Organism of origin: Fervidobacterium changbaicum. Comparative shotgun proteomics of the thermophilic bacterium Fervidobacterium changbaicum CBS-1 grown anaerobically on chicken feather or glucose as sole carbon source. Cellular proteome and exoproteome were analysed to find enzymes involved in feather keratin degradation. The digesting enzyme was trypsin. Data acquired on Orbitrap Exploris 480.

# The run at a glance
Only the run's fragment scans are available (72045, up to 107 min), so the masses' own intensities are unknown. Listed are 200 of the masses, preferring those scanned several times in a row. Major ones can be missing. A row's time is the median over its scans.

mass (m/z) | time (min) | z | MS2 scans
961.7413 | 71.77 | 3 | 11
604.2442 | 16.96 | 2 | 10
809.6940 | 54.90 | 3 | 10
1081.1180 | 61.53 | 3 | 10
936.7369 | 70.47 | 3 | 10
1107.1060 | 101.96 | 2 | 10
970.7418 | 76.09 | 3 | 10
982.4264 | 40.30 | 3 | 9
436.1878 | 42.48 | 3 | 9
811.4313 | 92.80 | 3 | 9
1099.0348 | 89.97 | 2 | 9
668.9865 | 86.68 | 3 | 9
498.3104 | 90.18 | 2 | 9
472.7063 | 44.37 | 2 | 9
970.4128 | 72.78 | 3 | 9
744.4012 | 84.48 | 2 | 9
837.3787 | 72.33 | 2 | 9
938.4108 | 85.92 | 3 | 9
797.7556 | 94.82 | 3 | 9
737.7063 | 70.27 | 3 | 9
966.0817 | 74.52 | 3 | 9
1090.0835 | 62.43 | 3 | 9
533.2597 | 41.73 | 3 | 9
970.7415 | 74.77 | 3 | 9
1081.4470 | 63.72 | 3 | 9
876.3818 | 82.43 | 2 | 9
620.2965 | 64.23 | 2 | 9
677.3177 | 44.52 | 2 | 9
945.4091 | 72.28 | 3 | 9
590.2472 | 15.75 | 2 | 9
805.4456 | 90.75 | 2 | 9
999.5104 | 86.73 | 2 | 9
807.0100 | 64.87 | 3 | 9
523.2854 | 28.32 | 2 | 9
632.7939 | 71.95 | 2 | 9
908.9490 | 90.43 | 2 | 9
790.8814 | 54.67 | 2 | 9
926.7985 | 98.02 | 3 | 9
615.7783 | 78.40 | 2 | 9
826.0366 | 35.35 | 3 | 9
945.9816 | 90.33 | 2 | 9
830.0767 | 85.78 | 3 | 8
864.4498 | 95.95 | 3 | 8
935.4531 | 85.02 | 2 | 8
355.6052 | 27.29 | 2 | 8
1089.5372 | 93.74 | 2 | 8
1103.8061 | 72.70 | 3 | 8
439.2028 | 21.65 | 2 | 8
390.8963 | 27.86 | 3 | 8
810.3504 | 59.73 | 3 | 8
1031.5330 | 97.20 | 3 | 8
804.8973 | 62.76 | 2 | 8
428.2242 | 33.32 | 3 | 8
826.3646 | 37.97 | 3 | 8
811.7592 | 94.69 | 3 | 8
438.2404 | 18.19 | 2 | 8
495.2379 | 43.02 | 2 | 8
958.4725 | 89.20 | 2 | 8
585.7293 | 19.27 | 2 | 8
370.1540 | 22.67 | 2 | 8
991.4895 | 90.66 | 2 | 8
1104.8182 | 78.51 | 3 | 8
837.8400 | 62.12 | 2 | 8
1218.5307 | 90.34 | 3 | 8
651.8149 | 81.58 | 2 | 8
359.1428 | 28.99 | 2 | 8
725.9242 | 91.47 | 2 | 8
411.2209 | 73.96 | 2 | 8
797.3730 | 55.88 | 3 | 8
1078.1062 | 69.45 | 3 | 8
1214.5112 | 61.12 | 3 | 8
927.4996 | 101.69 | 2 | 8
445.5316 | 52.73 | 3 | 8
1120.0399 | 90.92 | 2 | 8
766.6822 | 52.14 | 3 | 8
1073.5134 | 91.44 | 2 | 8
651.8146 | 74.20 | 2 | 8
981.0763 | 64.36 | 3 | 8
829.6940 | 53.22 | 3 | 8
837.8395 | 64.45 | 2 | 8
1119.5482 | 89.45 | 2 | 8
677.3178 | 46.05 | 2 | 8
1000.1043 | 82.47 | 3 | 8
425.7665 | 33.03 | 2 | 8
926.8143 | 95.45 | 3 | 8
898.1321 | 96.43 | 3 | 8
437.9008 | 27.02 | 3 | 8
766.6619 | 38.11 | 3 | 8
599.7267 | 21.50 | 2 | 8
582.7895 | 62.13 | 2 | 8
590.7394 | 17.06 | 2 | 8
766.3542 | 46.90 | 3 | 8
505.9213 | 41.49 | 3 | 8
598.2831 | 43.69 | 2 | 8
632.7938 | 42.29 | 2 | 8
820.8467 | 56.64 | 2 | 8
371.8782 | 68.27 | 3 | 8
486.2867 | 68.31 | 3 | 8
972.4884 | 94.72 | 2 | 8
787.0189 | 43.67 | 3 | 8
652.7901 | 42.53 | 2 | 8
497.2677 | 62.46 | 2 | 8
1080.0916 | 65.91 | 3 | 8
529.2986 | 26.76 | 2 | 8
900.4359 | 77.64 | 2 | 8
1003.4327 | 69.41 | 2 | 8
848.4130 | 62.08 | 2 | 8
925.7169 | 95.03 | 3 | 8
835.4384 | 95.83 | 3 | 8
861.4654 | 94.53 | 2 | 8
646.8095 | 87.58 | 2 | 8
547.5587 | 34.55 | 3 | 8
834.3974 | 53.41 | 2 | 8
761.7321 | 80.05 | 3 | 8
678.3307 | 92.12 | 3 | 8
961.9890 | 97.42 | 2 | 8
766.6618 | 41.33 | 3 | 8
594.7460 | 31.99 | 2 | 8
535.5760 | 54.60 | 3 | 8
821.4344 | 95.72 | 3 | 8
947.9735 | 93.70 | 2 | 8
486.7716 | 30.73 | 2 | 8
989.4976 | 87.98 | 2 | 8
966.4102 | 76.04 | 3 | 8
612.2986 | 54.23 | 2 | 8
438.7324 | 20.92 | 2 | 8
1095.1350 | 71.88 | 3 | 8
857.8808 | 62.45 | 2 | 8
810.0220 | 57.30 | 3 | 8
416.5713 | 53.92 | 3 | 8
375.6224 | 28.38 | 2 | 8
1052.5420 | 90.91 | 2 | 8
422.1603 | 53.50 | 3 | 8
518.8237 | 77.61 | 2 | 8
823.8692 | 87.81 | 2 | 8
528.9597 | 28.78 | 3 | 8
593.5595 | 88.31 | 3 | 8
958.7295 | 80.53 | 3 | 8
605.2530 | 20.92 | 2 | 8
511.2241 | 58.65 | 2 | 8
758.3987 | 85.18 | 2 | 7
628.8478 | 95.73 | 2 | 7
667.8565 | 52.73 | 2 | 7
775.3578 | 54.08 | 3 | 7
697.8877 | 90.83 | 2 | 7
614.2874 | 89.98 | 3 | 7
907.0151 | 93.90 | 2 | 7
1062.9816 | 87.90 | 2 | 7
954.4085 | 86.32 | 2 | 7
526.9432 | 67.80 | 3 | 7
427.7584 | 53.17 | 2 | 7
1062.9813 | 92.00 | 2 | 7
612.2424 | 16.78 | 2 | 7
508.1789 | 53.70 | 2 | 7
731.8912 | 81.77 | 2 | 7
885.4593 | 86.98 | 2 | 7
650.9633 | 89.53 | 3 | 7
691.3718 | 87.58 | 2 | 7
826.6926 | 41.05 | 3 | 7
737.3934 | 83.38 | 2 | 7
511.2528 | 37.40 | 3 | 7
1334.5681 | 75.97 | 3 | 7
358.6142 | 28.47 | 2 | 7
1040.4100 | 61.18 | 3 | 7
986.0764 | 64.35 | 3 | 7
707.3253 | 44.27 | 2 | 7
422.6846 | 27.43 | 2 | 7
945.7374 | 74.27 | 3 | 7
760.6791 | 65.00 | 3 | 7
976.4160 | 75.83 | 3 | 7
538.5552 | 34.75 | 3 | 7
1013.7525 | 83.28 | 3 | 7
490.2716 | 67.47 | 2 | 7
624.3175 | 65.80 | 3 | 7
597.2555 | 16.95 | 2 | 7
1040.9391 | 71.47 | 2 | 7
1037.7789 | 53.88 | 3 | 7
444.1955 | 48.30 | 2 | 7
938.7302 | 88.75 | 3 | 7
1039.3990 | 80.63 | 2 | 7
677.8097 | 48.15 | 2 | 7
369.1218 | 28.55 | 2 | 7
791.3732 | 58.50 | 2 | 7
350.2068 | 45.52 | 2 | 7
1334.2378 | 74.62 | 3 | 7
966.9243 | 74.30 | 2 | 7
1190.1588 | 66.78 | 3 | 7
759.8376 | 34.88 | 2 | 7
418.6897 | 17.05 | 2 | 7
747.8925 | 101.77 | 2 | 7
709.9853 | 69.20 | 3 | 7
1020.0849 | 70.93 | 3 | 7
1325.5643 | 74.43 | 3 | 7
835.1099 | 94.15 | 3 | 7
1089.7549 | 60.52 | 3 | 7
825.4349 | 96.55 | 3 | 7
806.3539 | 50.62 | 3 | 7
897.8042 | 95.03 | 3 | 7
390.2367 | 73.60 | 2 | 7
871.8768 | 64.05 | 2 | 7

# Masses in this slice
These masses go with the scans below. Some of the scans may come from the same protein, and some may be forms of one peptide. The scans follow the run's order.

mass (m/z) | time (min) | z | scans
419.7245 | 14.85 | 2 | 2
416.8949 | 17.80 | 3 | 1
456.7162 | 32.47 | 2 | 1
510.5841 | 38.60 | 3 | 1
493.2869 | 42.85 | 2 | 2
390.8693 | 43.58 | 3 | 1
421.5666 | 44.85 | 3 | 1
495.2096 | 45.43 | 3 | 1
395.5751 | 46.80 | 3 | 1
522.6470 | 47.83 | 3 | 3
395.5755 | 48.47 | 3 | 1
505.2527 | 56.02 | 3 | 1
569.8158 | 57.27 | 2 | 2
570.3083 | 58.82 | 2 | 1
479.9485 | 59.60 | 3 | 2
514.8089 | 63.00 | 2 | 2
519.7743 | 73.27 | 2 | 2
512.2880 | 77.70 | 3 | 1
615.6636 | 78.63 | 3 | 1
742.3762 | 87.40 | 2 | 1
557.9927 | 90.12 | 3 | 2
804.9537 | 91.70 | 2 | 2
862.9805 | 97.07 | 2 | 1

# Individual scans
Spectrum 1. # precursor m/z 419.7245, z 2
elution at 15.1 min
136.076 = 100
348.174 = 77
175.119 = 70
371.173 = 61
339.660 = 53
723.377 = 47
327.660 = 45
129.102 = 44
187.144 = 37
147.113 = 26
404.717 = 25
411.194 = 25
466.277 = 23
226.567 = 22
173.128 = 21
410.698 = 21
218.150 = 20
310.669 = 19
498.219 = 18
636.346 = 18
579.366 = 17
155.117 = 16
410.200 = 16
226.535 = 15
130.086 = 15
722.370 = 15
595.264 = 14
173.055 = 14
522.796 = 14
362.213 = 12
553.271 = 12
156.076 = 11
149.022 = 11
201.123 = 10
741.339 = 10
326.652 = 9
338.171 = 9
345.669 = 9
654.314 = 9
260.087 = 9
Annotated peaks: imm(Y) at 136.076, y1 at 175.119, y3 at 466.277, y4 at 579.366, b2 at 173.055, y6^2 at 362.213, b3 at 260.087
Rank 1: DGSLYKR
Confidence: 0.95
Also possible: none
From: Probable nicotinate-nucleotide adenylyltransferase (nadD, A0ABX5QTW9)

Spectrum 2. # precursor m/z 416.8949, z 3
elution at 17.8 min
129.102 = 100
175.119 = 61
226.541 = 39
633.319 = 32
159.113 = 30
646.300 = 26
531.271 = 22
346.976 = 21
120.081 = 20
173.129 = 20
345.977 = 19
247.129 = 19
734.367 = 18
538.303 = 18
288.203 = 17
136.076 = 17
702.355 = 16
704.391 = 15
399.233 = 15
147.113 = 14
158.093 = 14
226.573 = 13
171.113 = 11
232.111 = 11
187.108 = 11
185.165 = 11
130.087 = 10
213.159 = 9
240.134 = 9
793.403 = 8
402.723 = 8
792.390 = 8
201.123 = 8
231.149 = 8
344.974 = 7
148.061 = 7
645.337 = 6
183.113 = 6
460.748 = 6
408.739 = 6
Annotated peaks: y1 at 175.119, imm(F) at 120.081, y1-17 at 158.093, y6 at 792.390, y5 at 645.337, b2-17 at 183.113, y7^2 at 460.748
Rank 1: AKEKFNLQDR
Confidence: 0.80
Also possible: something unlisted, probability 0.20
From: RNA-binding protein Hfq (hfq, A0ABX5QPZ6), if the peptide is right

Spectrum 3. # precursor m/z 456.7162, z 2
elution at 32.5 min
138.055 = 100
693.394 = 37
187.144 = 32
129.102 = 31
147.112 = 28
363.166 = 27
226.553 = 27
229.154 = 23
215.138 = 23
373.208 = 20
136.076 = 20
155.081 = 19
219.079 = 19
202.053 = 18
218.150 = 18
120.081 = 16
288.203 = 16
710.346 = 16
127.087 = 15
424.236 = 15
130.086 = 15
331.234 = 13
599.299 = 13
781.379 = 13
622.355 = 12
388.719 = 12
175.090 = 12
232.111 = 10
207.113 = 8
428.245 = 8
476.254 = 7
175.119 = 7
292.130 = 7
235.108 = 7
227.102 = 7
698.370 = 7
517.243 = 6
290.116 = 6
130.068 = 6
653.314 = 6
Annotated peaks: imm(Y) at 136.076, y2 at 288.203, y6 at 710.346, y7 at 781.379, a2 at 175.090, a3 at 232.111, y1 at 175.119
Rank 1: MAGYSDLR
Confidence: 0.90
Also possible: none
From: ABC transporter permease (CBS1_00740, A0ABX5QPL6)
Likely also present: AM[Oxidation]AYQIAK (2+), giving y1 at 147.112, y2 at 218.150, b2 at 219.079, b3 at 290.116, y3 at 331.234, y5 at 622.355, y6 at 693.394

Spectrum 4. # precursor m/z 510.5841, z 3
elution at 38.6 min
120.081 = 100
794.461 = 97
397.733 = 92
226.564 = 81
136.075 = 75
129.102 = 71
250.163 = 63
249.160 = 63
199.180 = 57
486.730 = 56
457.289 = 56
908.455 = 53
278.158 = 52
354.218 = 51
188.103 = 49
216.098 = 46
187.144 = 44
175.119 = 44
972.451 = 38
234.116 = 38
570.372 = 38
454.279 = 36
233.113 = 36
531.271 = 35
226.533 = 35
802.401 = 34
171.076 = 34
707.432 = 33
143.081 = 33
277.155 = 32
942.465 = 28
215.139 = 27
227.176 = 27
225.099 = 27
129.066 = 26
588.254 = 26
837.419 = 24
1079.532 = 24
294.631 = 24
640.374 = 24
Annotated peaks: y8^2 at 486.730, y8-64 at 908.455, a2 at 188.103, b2 at 216.098, y1 at 175.119, y8 at 972.451, b10-18^2 at 531.271, y4 at 588.254, y7-64 at 837.419, b10 at 1079.532, y4^2 at 294.631
Rank 1: NTQTIAEALHEM[Oxidation]R
Confidence: 0.90
Also possible: none
From: CBS domain-containing protein (CBS1_05040, A0ABX5QRR9)

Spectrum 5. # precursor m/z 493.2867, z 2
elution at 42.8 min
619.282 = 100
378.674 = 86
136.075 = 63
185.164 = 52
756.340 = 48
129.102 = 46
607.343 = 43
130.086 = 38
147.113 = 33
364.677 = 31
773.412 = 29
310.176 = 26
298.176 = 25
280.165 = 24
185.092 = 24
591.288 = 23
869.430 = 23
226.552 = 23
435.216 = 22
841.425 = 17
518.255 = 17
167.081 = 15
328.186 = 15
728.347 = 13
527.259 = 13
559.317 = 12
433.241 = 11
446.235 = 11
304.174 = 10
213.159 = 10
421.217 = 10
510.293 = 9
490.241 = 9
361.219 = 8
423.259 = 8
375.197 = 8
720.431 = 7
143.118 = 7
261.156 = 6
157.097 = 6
Annotated peaks: a2 at 185.164, y1-18 at 129.102, y1-17 at 130.086, y1 at 147.113, y7 at 773.412, b3-18 at 310.176, y5^2 at 280.165, b3 at 328.186, y5 at 559.317, y4 at 446.235, b2 at 213.159, y3 at 375.197, y2 at 261.156
Rank 1: VIDVLANNK
Confidence: 0.99
Also possible: none
From: CBS domain-containing protein (CBS1_05040, A0ABX5QRR9)

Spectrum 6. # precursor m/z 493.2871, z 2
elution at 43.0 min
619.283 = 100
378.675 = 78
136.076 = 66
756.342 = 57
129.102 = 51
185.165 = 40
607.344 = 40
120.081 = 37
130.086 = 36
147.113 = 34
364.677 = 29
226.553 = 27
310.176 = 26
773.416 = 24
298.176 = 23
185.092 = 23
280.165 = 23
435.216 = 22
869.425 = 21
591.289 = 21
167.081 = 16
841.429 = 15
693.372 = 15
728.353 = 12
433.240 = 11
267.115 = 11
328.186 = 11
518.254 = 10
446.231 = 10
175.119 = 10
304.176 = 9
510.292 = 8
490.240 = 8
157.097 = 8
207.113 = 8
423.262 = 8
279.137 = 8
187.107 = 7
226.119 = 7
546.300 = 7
The same precursor as scan 5 and at about the same time. Shared peaks include that scan's b3, y1, y4, y5^2 and y7.
Annotated peaks: y1-18 at 129.102, a2 at 185.165, y1-17 at 130.086, y1 at 147.113, b3-18 at 310.176, y7 at 773.416, y5^2 at 280.165, b3 at 328.186, y4 at 446.231
Rank 1: VIDVLANNK
Confidence: 0.99
Also possible: none
From: CBS domain-containing protein (CBS1_05040, A0ABX5QRR9)

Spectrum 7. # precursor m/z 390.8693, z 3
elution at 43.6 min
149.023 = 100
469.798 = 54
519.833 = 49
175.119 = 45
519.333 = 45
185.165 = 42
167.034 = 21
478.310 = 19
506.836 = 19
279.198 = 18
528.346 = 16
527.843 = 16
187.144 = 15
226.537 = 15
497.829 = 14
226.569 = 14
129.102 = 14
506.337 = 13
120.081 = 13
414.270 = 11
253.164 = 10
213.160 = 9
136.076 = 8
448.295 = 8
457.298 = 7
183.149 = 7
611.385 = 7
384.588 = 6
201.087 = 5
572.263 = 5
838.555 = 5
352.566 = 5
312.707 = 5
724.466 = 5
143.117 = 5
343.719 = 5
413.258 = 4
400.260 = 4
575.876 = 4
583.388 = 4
Annotated peaks: y1 at 175.119, a2 at 187.144, y4 at 572.263
Rank 1: TIAEALHEMR
Confidence: 0.35
Also possible: something unlisted, probability 0.65
From: CBS domain-containing protein (CBS1_05040, A0ABX5QRR9), if the peptide is right

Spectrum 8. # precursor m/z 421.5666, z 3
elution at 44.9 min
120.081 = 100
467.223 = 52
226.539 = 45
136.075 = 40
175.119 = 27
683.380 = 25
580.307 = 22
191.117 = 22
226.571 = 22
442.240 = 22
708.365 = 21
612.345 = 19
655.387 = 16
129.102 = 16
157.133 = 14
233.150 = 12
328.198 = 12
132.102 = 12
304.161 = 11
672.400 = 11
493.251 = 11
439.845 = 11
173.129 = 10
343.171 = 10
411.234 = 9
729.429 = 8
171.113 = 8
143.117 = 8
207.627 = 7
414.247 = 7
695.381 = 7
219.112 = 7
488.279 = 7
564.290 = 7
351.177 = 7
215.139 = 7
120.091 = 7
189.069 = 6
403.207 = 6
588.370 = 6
Annotated peaks: y3 at 467.223, imm(Y) at 136.075, y1 at 175.119, b7 at 683.380, y4 at 580.307, b4 at 442.240, y6 at 708.365, b6 at 612.345, a7 at 655.387, y2 at 304.161, b3 at 343.171, a4 at 414.247
Rank 1: GREVLGALYER
Confidence: 0.99
Also possible: none
From: Probable nicotinate-nucleotide adenylyltransferase (nadD, A0ABX5QTW9)

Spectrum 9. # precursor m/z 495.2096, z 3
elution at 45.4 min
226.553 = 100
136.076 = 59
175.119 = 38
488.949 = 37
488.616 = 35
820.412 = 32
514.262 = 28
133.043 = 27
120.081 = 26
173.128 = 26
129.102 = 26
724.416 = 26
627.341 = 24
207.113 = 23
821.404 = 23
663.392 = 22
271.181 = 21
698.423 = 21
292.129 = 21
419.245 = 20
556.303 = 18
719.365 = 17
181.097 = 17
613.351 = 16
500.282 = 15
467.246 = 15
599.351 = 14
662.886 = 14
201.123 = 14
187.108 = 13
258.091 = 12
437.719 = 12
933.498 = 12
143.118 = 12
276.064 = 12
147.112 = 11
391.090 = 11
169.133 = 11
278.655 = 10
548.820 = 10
Annotated peaks: imm(Y) at 136.076, y1 at 175.119, y6 at 820.412, a1 at 133.043, y3 at 419.245, y4 at 556.303, y5 at 719.365, y7 at 933.498, b2 at 276.064, b3 at 391.090, y4^2 at 278.655
Rank 1: C[Carbamidomethyl]DDC[Carbamidomethyl]ITYHMIR
Confidence: 0.99
Also possible: none
From: Carboxymuconolactone decarboxylase family protein (CBS1_00635, A0ABX5QPK6)

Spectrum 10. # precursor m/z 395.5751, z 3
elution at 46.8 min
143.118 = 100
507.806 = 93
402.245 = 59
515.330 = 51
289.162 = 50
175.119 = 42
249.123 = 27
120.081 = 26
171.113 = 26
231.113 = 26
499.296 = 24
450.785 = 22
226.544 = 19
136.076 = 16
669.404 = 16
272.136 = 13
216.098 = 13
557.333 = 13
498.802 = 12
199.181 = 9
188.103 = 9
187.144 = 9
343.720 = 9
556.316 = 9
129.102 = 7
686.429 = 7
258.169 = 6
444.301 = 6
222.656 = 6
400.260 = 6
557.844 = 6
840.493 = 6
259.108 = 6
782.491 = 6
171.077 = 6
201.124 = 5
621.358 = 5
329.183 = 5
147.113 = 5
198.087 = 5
Annotated peaks: a2 at 143.118, y8^2 at 507.806, y1 at 175.119, b2 at 171.113, y7^2 at 450.785, y5-17 at 669.404, int. NT at 216.098, y9^2 at 557.333, y8-18^2 at 498.802, int. NT-28 at 188.103, y5^2 at 343.720, y4-17 at 556.316, y5 at 686.429, y3 at 444.301, y3^2 at 222.656, y6^2 at 400.260, y6-17 at 782.491, int. NTL at 329.183, int. NT-18 at 198.087
Rank 1: AVNTLLEIRR
Confidence: 0.99
Also possible: none
From: Carboxymuconolactone decarboxylase family protein (CBS1_00635, A0ABX5QPK6)

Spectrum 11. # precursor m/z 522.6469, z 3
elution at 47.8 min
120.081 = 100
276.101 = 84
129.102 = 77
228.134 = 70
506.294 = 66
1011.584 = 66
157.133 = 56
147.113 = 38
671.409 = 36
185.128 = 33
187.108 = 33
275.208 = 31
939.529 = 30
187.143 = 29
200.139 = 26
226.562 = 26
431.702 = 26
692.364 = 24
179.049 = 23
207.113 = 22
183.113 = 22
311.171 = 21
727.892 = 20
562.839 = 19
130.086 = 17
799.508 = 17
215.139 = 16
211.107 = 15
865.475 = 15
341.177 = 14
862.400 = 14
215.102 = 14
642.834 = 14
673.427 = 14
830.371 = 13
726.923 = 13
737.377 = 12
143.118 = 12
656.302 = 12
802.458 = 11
Annotated peaks: y1-18 at 129.102, b2 at 228.134, y9^2 at 506.294, y9 at 1011.584, y1 at 147.113, y6 at 671.409, y2 at 275.208, a2 at 200.139, y10^2 at 562.839, y1-17 at 130.086, y7 at 799.508, b2-17 at 211.107, y13^2 at 726.923
Rank 1: INLTLPDKPGELKK
Confidence: 0.99
Also possible: none
From: CBS domain-containing protein (CBS1_05040, A0ABX5QRR9)

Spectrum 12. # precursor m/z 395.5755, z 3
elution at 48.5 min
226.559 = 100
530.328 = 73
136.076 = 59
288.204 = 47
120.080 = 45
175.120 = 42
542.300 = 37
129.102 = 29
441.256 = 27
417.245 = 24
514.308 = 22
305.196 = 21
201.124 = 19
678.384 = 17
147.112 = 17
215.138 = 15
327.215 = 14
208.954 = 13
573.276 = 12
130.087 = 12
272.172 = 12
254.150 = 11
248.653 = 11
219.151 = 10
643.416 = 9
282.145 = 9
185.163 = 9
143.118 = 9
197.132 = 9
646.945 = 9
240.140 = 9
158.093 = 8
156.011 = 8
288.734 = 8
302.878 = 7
Annotated peaks: y4 at 530.328, y2 at 288.204, y1 at 175.120, b5 at 542.300, b4 at 441.256, y3 at 417.245, a5 at 514.308, b3 at 327.215, y5 at 643.416, y1-17 at 158.093
Rank 1: RAVNTLLEIR
Confidence: 0.99
Also possible: none
From: Carboxymuconolactone decarboxylase family protein (CBS1_00635, A0ABX5QPK6)

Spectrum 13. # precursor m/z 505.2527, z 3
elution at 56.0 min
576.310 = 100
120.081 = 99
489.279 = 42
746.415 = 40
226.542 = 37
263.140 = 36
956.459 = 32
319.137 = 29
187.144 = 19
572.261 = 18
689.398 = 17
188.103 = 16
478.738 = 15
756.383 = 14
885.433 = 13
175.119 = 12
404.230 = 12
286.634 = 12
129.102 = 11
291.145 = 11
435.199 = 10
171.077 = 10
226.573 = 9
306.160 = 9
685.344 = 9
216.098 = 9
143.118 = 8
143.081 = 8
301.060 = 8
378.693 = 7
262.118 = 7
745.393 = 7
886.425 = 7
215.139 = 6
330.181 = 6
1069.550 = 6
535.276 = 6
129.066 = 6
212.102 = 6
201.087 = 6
Against scan 4, this peptide measures about 15.99 Da lighter. Shared peaks include that scan's b2 and y1. Shifted by that mass, divided by the ion's charge: scan 4's y4 to 572.261, y4^2 to 286.634, y8 to 956.459, y8^2 to 478.738.
Annotated peaks: y8 at 956.459, y4 at 572.261, a2 at 188.103, y8^2 at 478.738, y6 at 756.383, y7 at 885.433, y1 at 175.119, y4^2 at 286.634, y3 at 435.199, y2 at 306.160, y5 at 685.344, b2 at 216.098, y6^2 at 378.693, y9 at 1069.550, y9^2 at 535.276
Rank 1: NTQTIAEALHEMR
Confidence: 0.99
Also possible: none
From: CBS domain-containing protein (CBS1_05040, A0ABX5QRR9)

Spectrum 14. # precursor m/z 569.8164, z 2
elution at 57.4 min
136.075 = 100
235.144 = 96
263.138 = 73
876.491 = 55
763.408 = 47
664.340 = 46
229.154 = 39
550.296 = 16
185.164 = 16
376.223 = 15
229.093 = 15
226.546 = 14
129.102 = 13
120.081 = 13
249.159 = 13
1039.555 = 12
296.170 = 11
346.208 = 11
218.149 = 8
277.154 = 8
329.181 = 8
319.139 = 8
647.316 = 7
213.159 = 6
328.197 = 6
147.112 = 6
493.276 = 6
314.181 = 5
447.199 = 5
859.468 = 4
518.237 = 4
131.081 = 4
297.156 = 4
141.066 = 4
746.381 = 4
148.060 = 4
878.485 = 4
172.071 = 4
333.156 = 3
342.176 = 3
Annotated peaks: imm(Y) at 136.075, a2 at 235.144, b2 at 263.138, y8 at 876.491, y7 at 763.408, y6 at 664.340, y5 at 550.296, int. LV-28 at 185.164, b3 at 376.223, y1-18 at 129.102, imm(F) at 120.081, int. YL-28 at 249.159, y9 at 1039.555, y3 at 346.208, y2 at 218.149, int. YL at 277.154, y3-17 at 329.181, int. NGF at 319.139, y6-17 at 647.316, int. LV at 213.159, y3-18 at 328.197, y1 at 147.112, y4 at 493.276, int. NGFQ at 447.199, y8-17 at 859.468, y7-17 at 746.381, int. NG at 172.071, int. GFQ at 333.156
Rank 1: VYLVNGFQAK
Confidence: 0.99
Also possible: none
From: RNA-binding protein Hfq (hfq, A0ABX5QPZ6)

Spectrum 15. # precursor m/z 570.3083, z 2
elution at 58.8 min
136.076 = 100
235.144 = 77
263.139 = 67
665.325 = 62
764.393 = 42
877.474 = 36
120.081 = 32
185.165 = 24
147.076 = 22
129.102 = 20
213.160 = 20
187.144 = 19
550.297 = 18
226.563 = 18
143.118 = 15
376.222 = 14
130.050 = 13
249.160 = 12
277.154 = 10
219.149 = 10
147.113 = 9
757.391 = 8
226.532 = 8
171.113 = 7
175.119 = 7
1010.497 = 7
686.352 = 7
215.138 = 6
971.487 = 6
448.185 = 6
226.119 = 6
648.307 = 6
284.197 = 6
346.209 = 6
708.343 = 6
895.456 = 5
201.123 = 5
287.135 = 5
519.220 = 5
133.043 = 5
Compared with scan 14, this peptide measures about 0.98 Da heavier. The peaks in common include that scan's b2, b3, y1, y3 and y5. Moved by the same mass: that scan's y6 to 665.325, y7 to 764.393, y8 to 877.474.
Annotated peaks: imm(Y) at 136.076, a2 at 235.144, b2 at 263.139, y6 at 665.325, y7 at 764.393, y8 at 877.474, imm(F) at 120.081, int. LV-28 at 185.165, y1-18 at 129.102, int. LV at 213.160, y5 at 550.297, b3 at 376.222, int. YL-28 at 249.160, int. YL at 277.154, y1 at 147.113, int. N[Deamidated]GFQ at 448.185, y3 at 346.209, y2-17 at 201.123
Rank 1: VYLVN[Deamidated]GFQAK
Confidence: 0.99
Also possible: none
From: RNA-binding protein Hfq (hfq, A0ABX5QPZ6)

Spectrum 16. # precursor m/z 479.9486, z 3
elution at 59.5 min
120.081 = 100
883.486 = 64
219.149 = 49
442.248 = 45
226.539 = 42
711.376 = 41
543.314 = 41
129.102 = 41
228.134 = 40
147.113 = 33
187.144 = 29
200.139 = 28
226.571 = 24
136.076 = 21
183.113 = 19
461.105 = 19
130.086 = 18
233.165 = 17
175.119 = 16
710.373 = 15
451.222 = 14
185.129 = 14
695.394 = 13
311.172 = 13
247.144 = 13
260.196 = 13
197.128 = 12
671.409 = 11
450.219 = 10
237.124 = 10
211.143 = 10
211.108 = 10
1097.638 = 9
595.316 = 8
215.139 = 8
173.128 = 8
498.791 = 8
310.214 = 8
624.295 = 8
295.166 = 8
Relative to scan 11, this peptide measures about 128.09 Da lighter. Recurring here: scan 11's b2 and y1. Shifted by that mass, divided by the ion's charge: that scan's y6 to 543.314 (y5 here), y7 to 671.409 (y6 here), y9 to 883.486 (y8 here), y9^2 to 442.248 (y8^2 here), y10^2 to 498.791 (y9^2 here).
Annotated peaks: y8 at 883.486, y8^2 at 442.248, y5 at 543.314, y1-18 at 129.102, b2 at 228.134, y1 at 147.113, a2 at 200.139, y1-17 at 130.086, y2 at 260.196, y6 at 671.409, b2-17 at 211.108, y9^2 at 498.791, int. PDKPGE at 624.295
Rank 1: INLTLPDKPGELK
Confidence: 0.99
Also possible: none
From: CBS domain-containing protein (CBS1_05040, A0ABX5QRR9)

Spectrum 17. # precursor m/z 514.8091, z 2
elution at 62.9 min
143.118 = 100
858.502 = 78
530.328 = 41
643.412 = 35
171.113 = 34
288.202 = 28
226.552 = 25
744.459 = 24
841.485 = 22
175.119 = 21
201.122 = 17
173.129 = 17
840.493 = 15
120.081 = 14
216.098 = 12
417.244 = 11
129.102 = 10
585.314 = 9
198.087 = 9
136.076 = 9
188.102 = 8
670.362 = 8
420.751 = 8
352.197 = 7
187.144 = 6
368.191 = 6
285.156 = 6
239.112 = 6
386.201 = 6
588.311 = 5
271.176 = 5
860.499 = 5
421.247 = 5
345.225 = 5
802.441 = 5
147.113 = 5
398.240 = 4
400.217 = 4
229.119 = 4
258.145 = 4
Relative to scan 10, this peptide measures about 156.10 Da lighter. The peaks in common include scan 10's b2 and y1. Moved by the same mass: that scan's y3 to 288.202 (y2 here), y5 to 530.328 (y4 here).
Annotated peaks: a2 at 143.118, y7 at 858.502, y4 at 530.328, y5 at 643.412, b2 at 171.113, y2 at 288.202, y6 at 744.459, y1 at 175.119, y7-18 at 840.493, int. NT at 216.098, y3 at 417.244, int. NT-18 at 198.087, int. NT-28 at 188.102, y7-18^2 at 420.751, b4-18 at 368.191, b3 at 285.156, b4 at 386.201, y2-17 at 271.176, y3-17 at 400.217
Rank 1: AVNTLLEIR
Confidence: 0.99
Also possible: none
From: Carboxymuconolactone decarboxylase family protein (CBS1_00635, A0ABX5QPK6)

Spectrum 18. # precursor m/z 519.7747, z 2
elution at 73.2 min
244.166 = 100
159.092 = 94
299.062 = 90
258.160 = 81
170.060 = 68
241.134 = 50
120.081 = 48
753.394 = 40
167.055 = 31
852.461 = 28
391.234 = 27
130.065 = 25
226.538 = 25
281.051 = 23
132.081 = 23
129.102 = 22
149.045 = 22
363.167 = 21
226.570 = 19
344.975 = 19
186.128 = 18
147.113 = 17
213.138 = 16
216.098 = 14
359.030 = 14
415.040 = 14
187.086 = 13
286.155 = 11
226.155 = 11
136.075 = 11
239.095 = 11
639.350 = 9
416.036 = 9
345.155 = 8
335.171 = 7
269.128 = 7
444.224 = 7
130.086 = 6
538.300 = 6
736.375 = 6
Annotated peaks: y2 at 244.166, imm(W) at 159.092, a2 at 258.160, imm(F) at 120.081, y6 at 753.394, y7 at 852.461, y3 at 391.234, y1-18 at 129.102, int. NTF at 363.167, y1 at 147.113, int. NT at 216.098, b2 at 286.155, y2-18 at 226.155, y5 at 639.350, int. NTF-18 at 345.155, y1-17 at 130.086, y4 at 538.300
Rank 1: WVNTFFPK
Confidence: 0.99
Also possible: none
From: CBS domain-containing protein (CBS1_05040, A0ABX5QRR9)

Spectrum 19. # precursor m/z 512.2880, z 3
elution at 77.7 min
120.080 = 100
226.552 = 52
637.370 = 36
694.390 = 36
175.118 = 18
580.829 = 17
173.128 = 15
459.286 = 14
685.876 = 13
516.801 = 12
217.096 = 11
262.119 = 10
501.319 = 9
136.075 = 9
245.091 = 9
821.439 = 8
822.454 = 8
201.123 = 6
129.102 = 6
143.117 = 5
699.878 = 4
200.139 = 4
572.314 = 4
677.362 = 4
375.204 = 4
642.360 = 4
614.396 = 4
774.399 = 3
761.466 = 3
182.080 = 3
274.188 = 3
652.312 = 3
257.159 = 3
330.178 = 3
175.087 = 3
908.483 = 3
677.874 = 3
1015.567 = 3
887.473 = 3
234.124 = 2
Annotated peaks: imm(F) at 120.080, y10^2 at 637.370, y11^2 at 694.390, y1 at 175.118, y9^2 at 580.829, y7^2 at 459.286, y11-17^2 at 685.876, y8^2 at 516.801, b2 at 262.119, y4 at 501.319, b2-17 at 245.091, y9-17^2 at 572.314, b3 at 375.204, y5 at 614.396, b6 at 774.399, y6 at 761.466, y2 at 274.188, y2-17 at 257.159, y8-17 at 1015.567, a2 at 234.124
Rank 1: FNLQDRFLNIVR
Confidence: 0.99
Also possible: none
From: RNA-binding protein Hfq (hfq, A0ABX5QPZ6)

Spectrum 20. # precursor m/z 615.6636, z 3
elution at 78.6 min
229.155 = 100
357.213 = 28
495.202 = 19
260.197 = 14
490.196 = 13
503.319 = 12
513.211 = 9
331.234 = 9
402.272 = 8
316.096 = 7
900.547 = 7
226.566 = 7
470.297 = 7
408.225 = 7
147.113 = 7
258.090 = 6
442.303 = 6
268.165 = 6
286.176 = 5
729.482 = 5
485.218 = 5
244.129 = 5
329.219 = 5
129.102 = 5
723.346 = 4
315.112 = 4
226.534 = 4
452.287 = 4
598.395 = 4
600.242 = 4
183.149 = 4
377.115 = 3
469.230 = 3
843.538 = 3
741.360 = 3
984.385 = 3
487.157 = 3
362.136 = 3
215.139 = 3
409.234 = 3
Annotated peaks: y1 at 147.113, y1-18 at 129.102
Rank 1: HAISTIQPAQYIMLMK
Confidence: 0.60
Also possible: something unlisted, probability 0.40
From: RNA-binding protein Hfq (hfq, A0ABX5QPZ6), if the peptide is right

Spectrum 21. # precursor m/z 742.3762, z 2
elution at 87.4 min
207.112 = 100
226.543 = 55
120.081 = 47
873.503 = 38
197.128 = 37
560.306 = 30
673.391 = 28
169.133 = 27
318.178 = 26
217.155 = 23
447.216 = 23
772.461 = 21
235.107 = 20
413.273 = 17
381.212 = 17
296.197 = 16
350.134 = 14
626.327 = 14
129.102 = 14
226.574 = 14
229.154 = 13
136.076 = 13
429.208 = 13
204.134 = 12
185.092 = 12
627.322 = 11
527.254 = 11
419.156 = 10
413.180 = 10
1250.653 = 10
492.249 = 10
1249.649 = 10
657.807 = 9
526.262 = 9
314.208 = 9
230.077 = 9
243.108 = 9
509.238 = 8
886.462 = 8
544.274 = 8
Annotated peaks: a2 at 207.112, imm(F) at 120.081, y8 at 873.503, y5 at 560.306, y6 at 673.391, y3 at 318.178, y4 at 447.216, y7 at 772.461, b2 at 235.107, int. TVL-18 at 296.197, b3 at 350.134, y1-18 at 129.102, y4-18 at 429.208, y2 at 204.134, y11 M+1 at 1250.653, y11 at 1249.649, int. TVL at 314.208, int. DN at 230.077
Rank 1: SFDNFTVLLENGK
Confidence: 0.99
Also possible: none
From: RNA-binding protein Hfq (hfq, A0ABX5QPZ6)

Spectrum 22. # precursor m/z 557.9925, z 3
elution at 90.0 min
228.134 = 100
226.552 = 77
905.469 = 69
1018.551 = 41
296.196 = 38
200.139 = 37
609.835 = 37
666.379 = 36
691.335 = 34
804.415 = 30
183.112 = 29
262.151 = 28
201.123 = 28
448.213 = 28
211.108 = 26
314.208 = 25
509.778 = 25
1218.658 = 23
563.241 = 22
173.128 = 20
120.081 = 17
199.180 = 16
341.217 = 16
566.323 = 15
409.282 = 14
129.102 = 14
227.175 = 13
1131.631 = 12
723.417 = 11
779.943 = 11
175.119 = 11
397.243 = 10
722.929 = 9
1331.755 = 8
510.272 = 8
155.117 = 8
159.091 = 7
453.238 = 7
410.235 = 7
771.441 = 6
Annotated peaks: b2 at 228.134, y8 at 905.469, y9 at 1018.551, int. ILS-18 at 296.196, a2 at 200.139, y11^2 at 609.835, y12^2 at 666.379, y6 at 691.335, y7 at 804.415, int. LS-18 at 183.112, y2 at 262.151, int. LS at 201.123, y4 at 448.213, b2-17 at 211.108, int. ILS at 314.208, y9^2 at 509.778, y11 at 1218.658, y5 at 563.241, int. LS-28 at 173.128, int. IL-28 at 199.180, b3 at 341.217, y10^2 at 566.323, int. IL at 227.175, y10 at 1131.631, y14^2 at 779.943, y1 at 175.119, y13^2 at 722.929, y12 at 1331.755, y8^2 at 453.238
Rank 1: INILSILTIKDGESR
Confidence: 0.60
Also possible: INILSILTLKDGESR, probability 0.35
From: CBS domain-containing protein (CBS1_05040, A0ABX5QRR9)

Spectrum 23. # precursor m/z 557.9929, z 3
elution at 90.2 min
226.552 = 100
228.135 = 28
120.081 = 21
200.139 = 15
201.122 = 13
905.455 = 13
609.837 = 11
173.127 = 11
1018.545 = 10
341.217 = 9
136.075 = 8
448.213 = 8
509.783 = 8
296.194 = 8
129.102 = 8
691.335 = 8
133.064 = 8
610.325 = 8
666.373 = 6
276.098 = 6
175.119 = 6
Annotated peaks: b2 at 228.135, a2 at 200.139, y8 at 905.455, y11^2 at 609.837, y9 at 1018.545, b3 at 341.217, y4 at 448.213, y9^2 at 509.783, y6 at 691.335, y12^2 at 666.373, y1 at 175.119
Rank 1: INILSILTIKDGESR
Confidence: 0.60
Also possible: INILSILTLKDGESR, probability 0.35
From: CBS domain-containing protein (CBS1_05040, A0ABX5QRR9)

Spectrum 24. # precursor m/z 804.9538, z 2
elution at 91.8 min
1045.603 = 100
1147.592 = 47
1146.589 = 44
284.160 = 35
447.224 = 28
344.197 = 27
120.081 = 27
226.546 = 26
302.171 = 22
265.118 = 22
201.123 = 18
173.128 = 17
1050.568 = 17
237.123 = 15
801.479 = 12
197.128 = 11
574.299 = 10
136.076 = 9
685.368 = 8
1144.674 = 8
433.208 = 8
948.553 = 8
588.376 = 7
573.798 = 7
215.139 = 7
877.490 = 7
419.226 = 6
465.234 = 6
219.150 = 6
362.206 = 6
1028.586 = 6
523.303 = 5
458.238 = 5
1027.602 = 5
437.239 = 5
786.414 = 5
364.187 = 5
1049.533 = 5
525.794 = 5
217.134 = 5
Annotated peaks: no assignments
Rank 1: none found

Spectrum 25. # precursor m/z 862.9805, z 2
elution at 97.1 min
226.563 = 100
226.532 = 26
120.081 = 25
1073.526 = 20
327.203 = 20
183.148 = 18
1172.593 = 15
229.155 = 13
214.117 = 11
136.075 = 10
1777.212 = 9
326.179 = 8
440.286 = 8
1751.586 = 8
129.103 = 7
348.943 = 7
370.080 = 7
Annotated peaks: y10 at 1073.526, b3 at 327.203, y11 at 1172.593, b2 at 214.117, b4 at 440.286
Rank 1: NVILLVGEDALGNIER
Confidence: 0.90
Also possible: none
From: Probable nicotinate-nucleotide adenylyltransferase (nadD, A0ABX5QTW9)

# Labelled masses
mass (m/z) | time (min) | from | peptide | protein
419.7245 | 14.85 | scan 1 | DGSLYKR | nadD
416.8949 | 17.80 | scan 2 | AKEKFNLQDR (uncertain) | hfq, if the peptide is right
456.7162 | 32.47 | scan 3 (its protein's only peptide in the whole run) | MAGYSDLR | ABC transporter permease (A0ABX5QPL6) (rests on one peptide)
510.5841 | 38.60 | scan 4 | NTQTIAEALHEM[Oxidation]R | CBS domain-containing protein (A0ABX5QRR9)
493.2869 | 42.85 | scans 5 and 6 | VIDVLANNK | CBS domain-containing protein (A0ABX5QRR9)
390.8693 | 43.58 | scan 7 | TIAEALHEMR (only a guess) | CBS domain-containing protein (A0ABX5QRR9), if the peptide is right
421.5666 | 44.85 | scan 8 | GREVLGALYER | nadD
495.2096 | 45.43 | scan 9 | C[Carbamidomethyl]DDC[Carbamidomethyl]ITYHMIR | Carboxymuconolactone decarboxylase family protein (A0ABX5QPK6)
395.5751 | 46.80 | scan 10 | AVNTLLEIRR | Carboxymuconolactone decarboxylase family protein (A0ABX5QPK6)
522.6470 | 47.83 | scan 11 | INLTLPDKPGELKK | CBS domain-containing protein (A0ABX5QRR9)
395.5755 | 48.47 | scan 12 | RAVNTLLEIR | Carboxymuconolactone decarboxylase family protein (A0ABX5QPK6)
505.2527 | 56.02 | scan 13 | NTQTIAEALHEMR | CBS domain-containing protein (A0ABX5QRR9)
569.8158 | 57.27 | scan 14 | VYLVNGFQAK | hfq
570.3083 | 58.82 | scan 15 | VYLVN[Deamidated]GFQAK | hfq
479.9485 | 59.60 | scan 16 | INLTLPDKPGELK | CBS domain-containing protein (A0ABX5QRR9)
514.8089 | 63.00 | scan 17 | AVNTLLEIR | Carboxymuconolactone decarboxylase family protein (A0ABX5QPK6)
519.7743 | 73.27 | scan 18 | WVNTFFPK | CBS domain-containing protein (A0ABX5QRR9)
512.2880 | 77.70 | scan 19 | FNLQDRFLNIVR | hfq
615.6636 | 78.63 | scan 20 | HAISTIQPAQYIMLMK (uncertain) | hfq, if the peptide is right
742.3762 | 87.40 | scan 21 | SFDNFTVLLENGK | hfq
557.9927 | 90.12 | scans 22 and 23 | INILSILTIKDGESR (I or L uncertain) | CBS domain-containing protein (A0ABX5QRR9)
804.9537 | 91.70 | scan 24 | unknown | -
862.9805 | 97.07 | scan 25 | NVILLVGEDALGNIER | nadD

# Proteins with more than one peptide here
- Scans 1, 8 and 25: 3 peptides of Probable nicotinate-nucleotide adenylyltransferase (nadD, A0ABX5QTW9). These scans cover residues 117-132 and 153-170 of its 221 residues.
- Scans 4, 5, 6, 11, 13, 16, 18, 22 and 23: 6 peptides of CBS domain-containing protein (CBS1_05040, A0ABX5QRR9). These scans cover residues 6-13, 16-28 and 129-166 of its 201 residues. Scan 7 may belong here too.
- Scans 9, 10, 12 and 17: 4 peptides of Carboxymuconolactone decarboxylase family protein (CBS1_00635, A0ABX5QPK6). These scans cover residues 65-75 and 107-117 of its 127 residues.
- Scans 14, 15, 19 and 21: 3 peptides of RNA-binding protein Hfq (hfq, A0ABX5QPZ6). These scans cover residues 6-17, 25-34 and 39-51 of its 96 residues. Scans 2 and 20 may belong here too.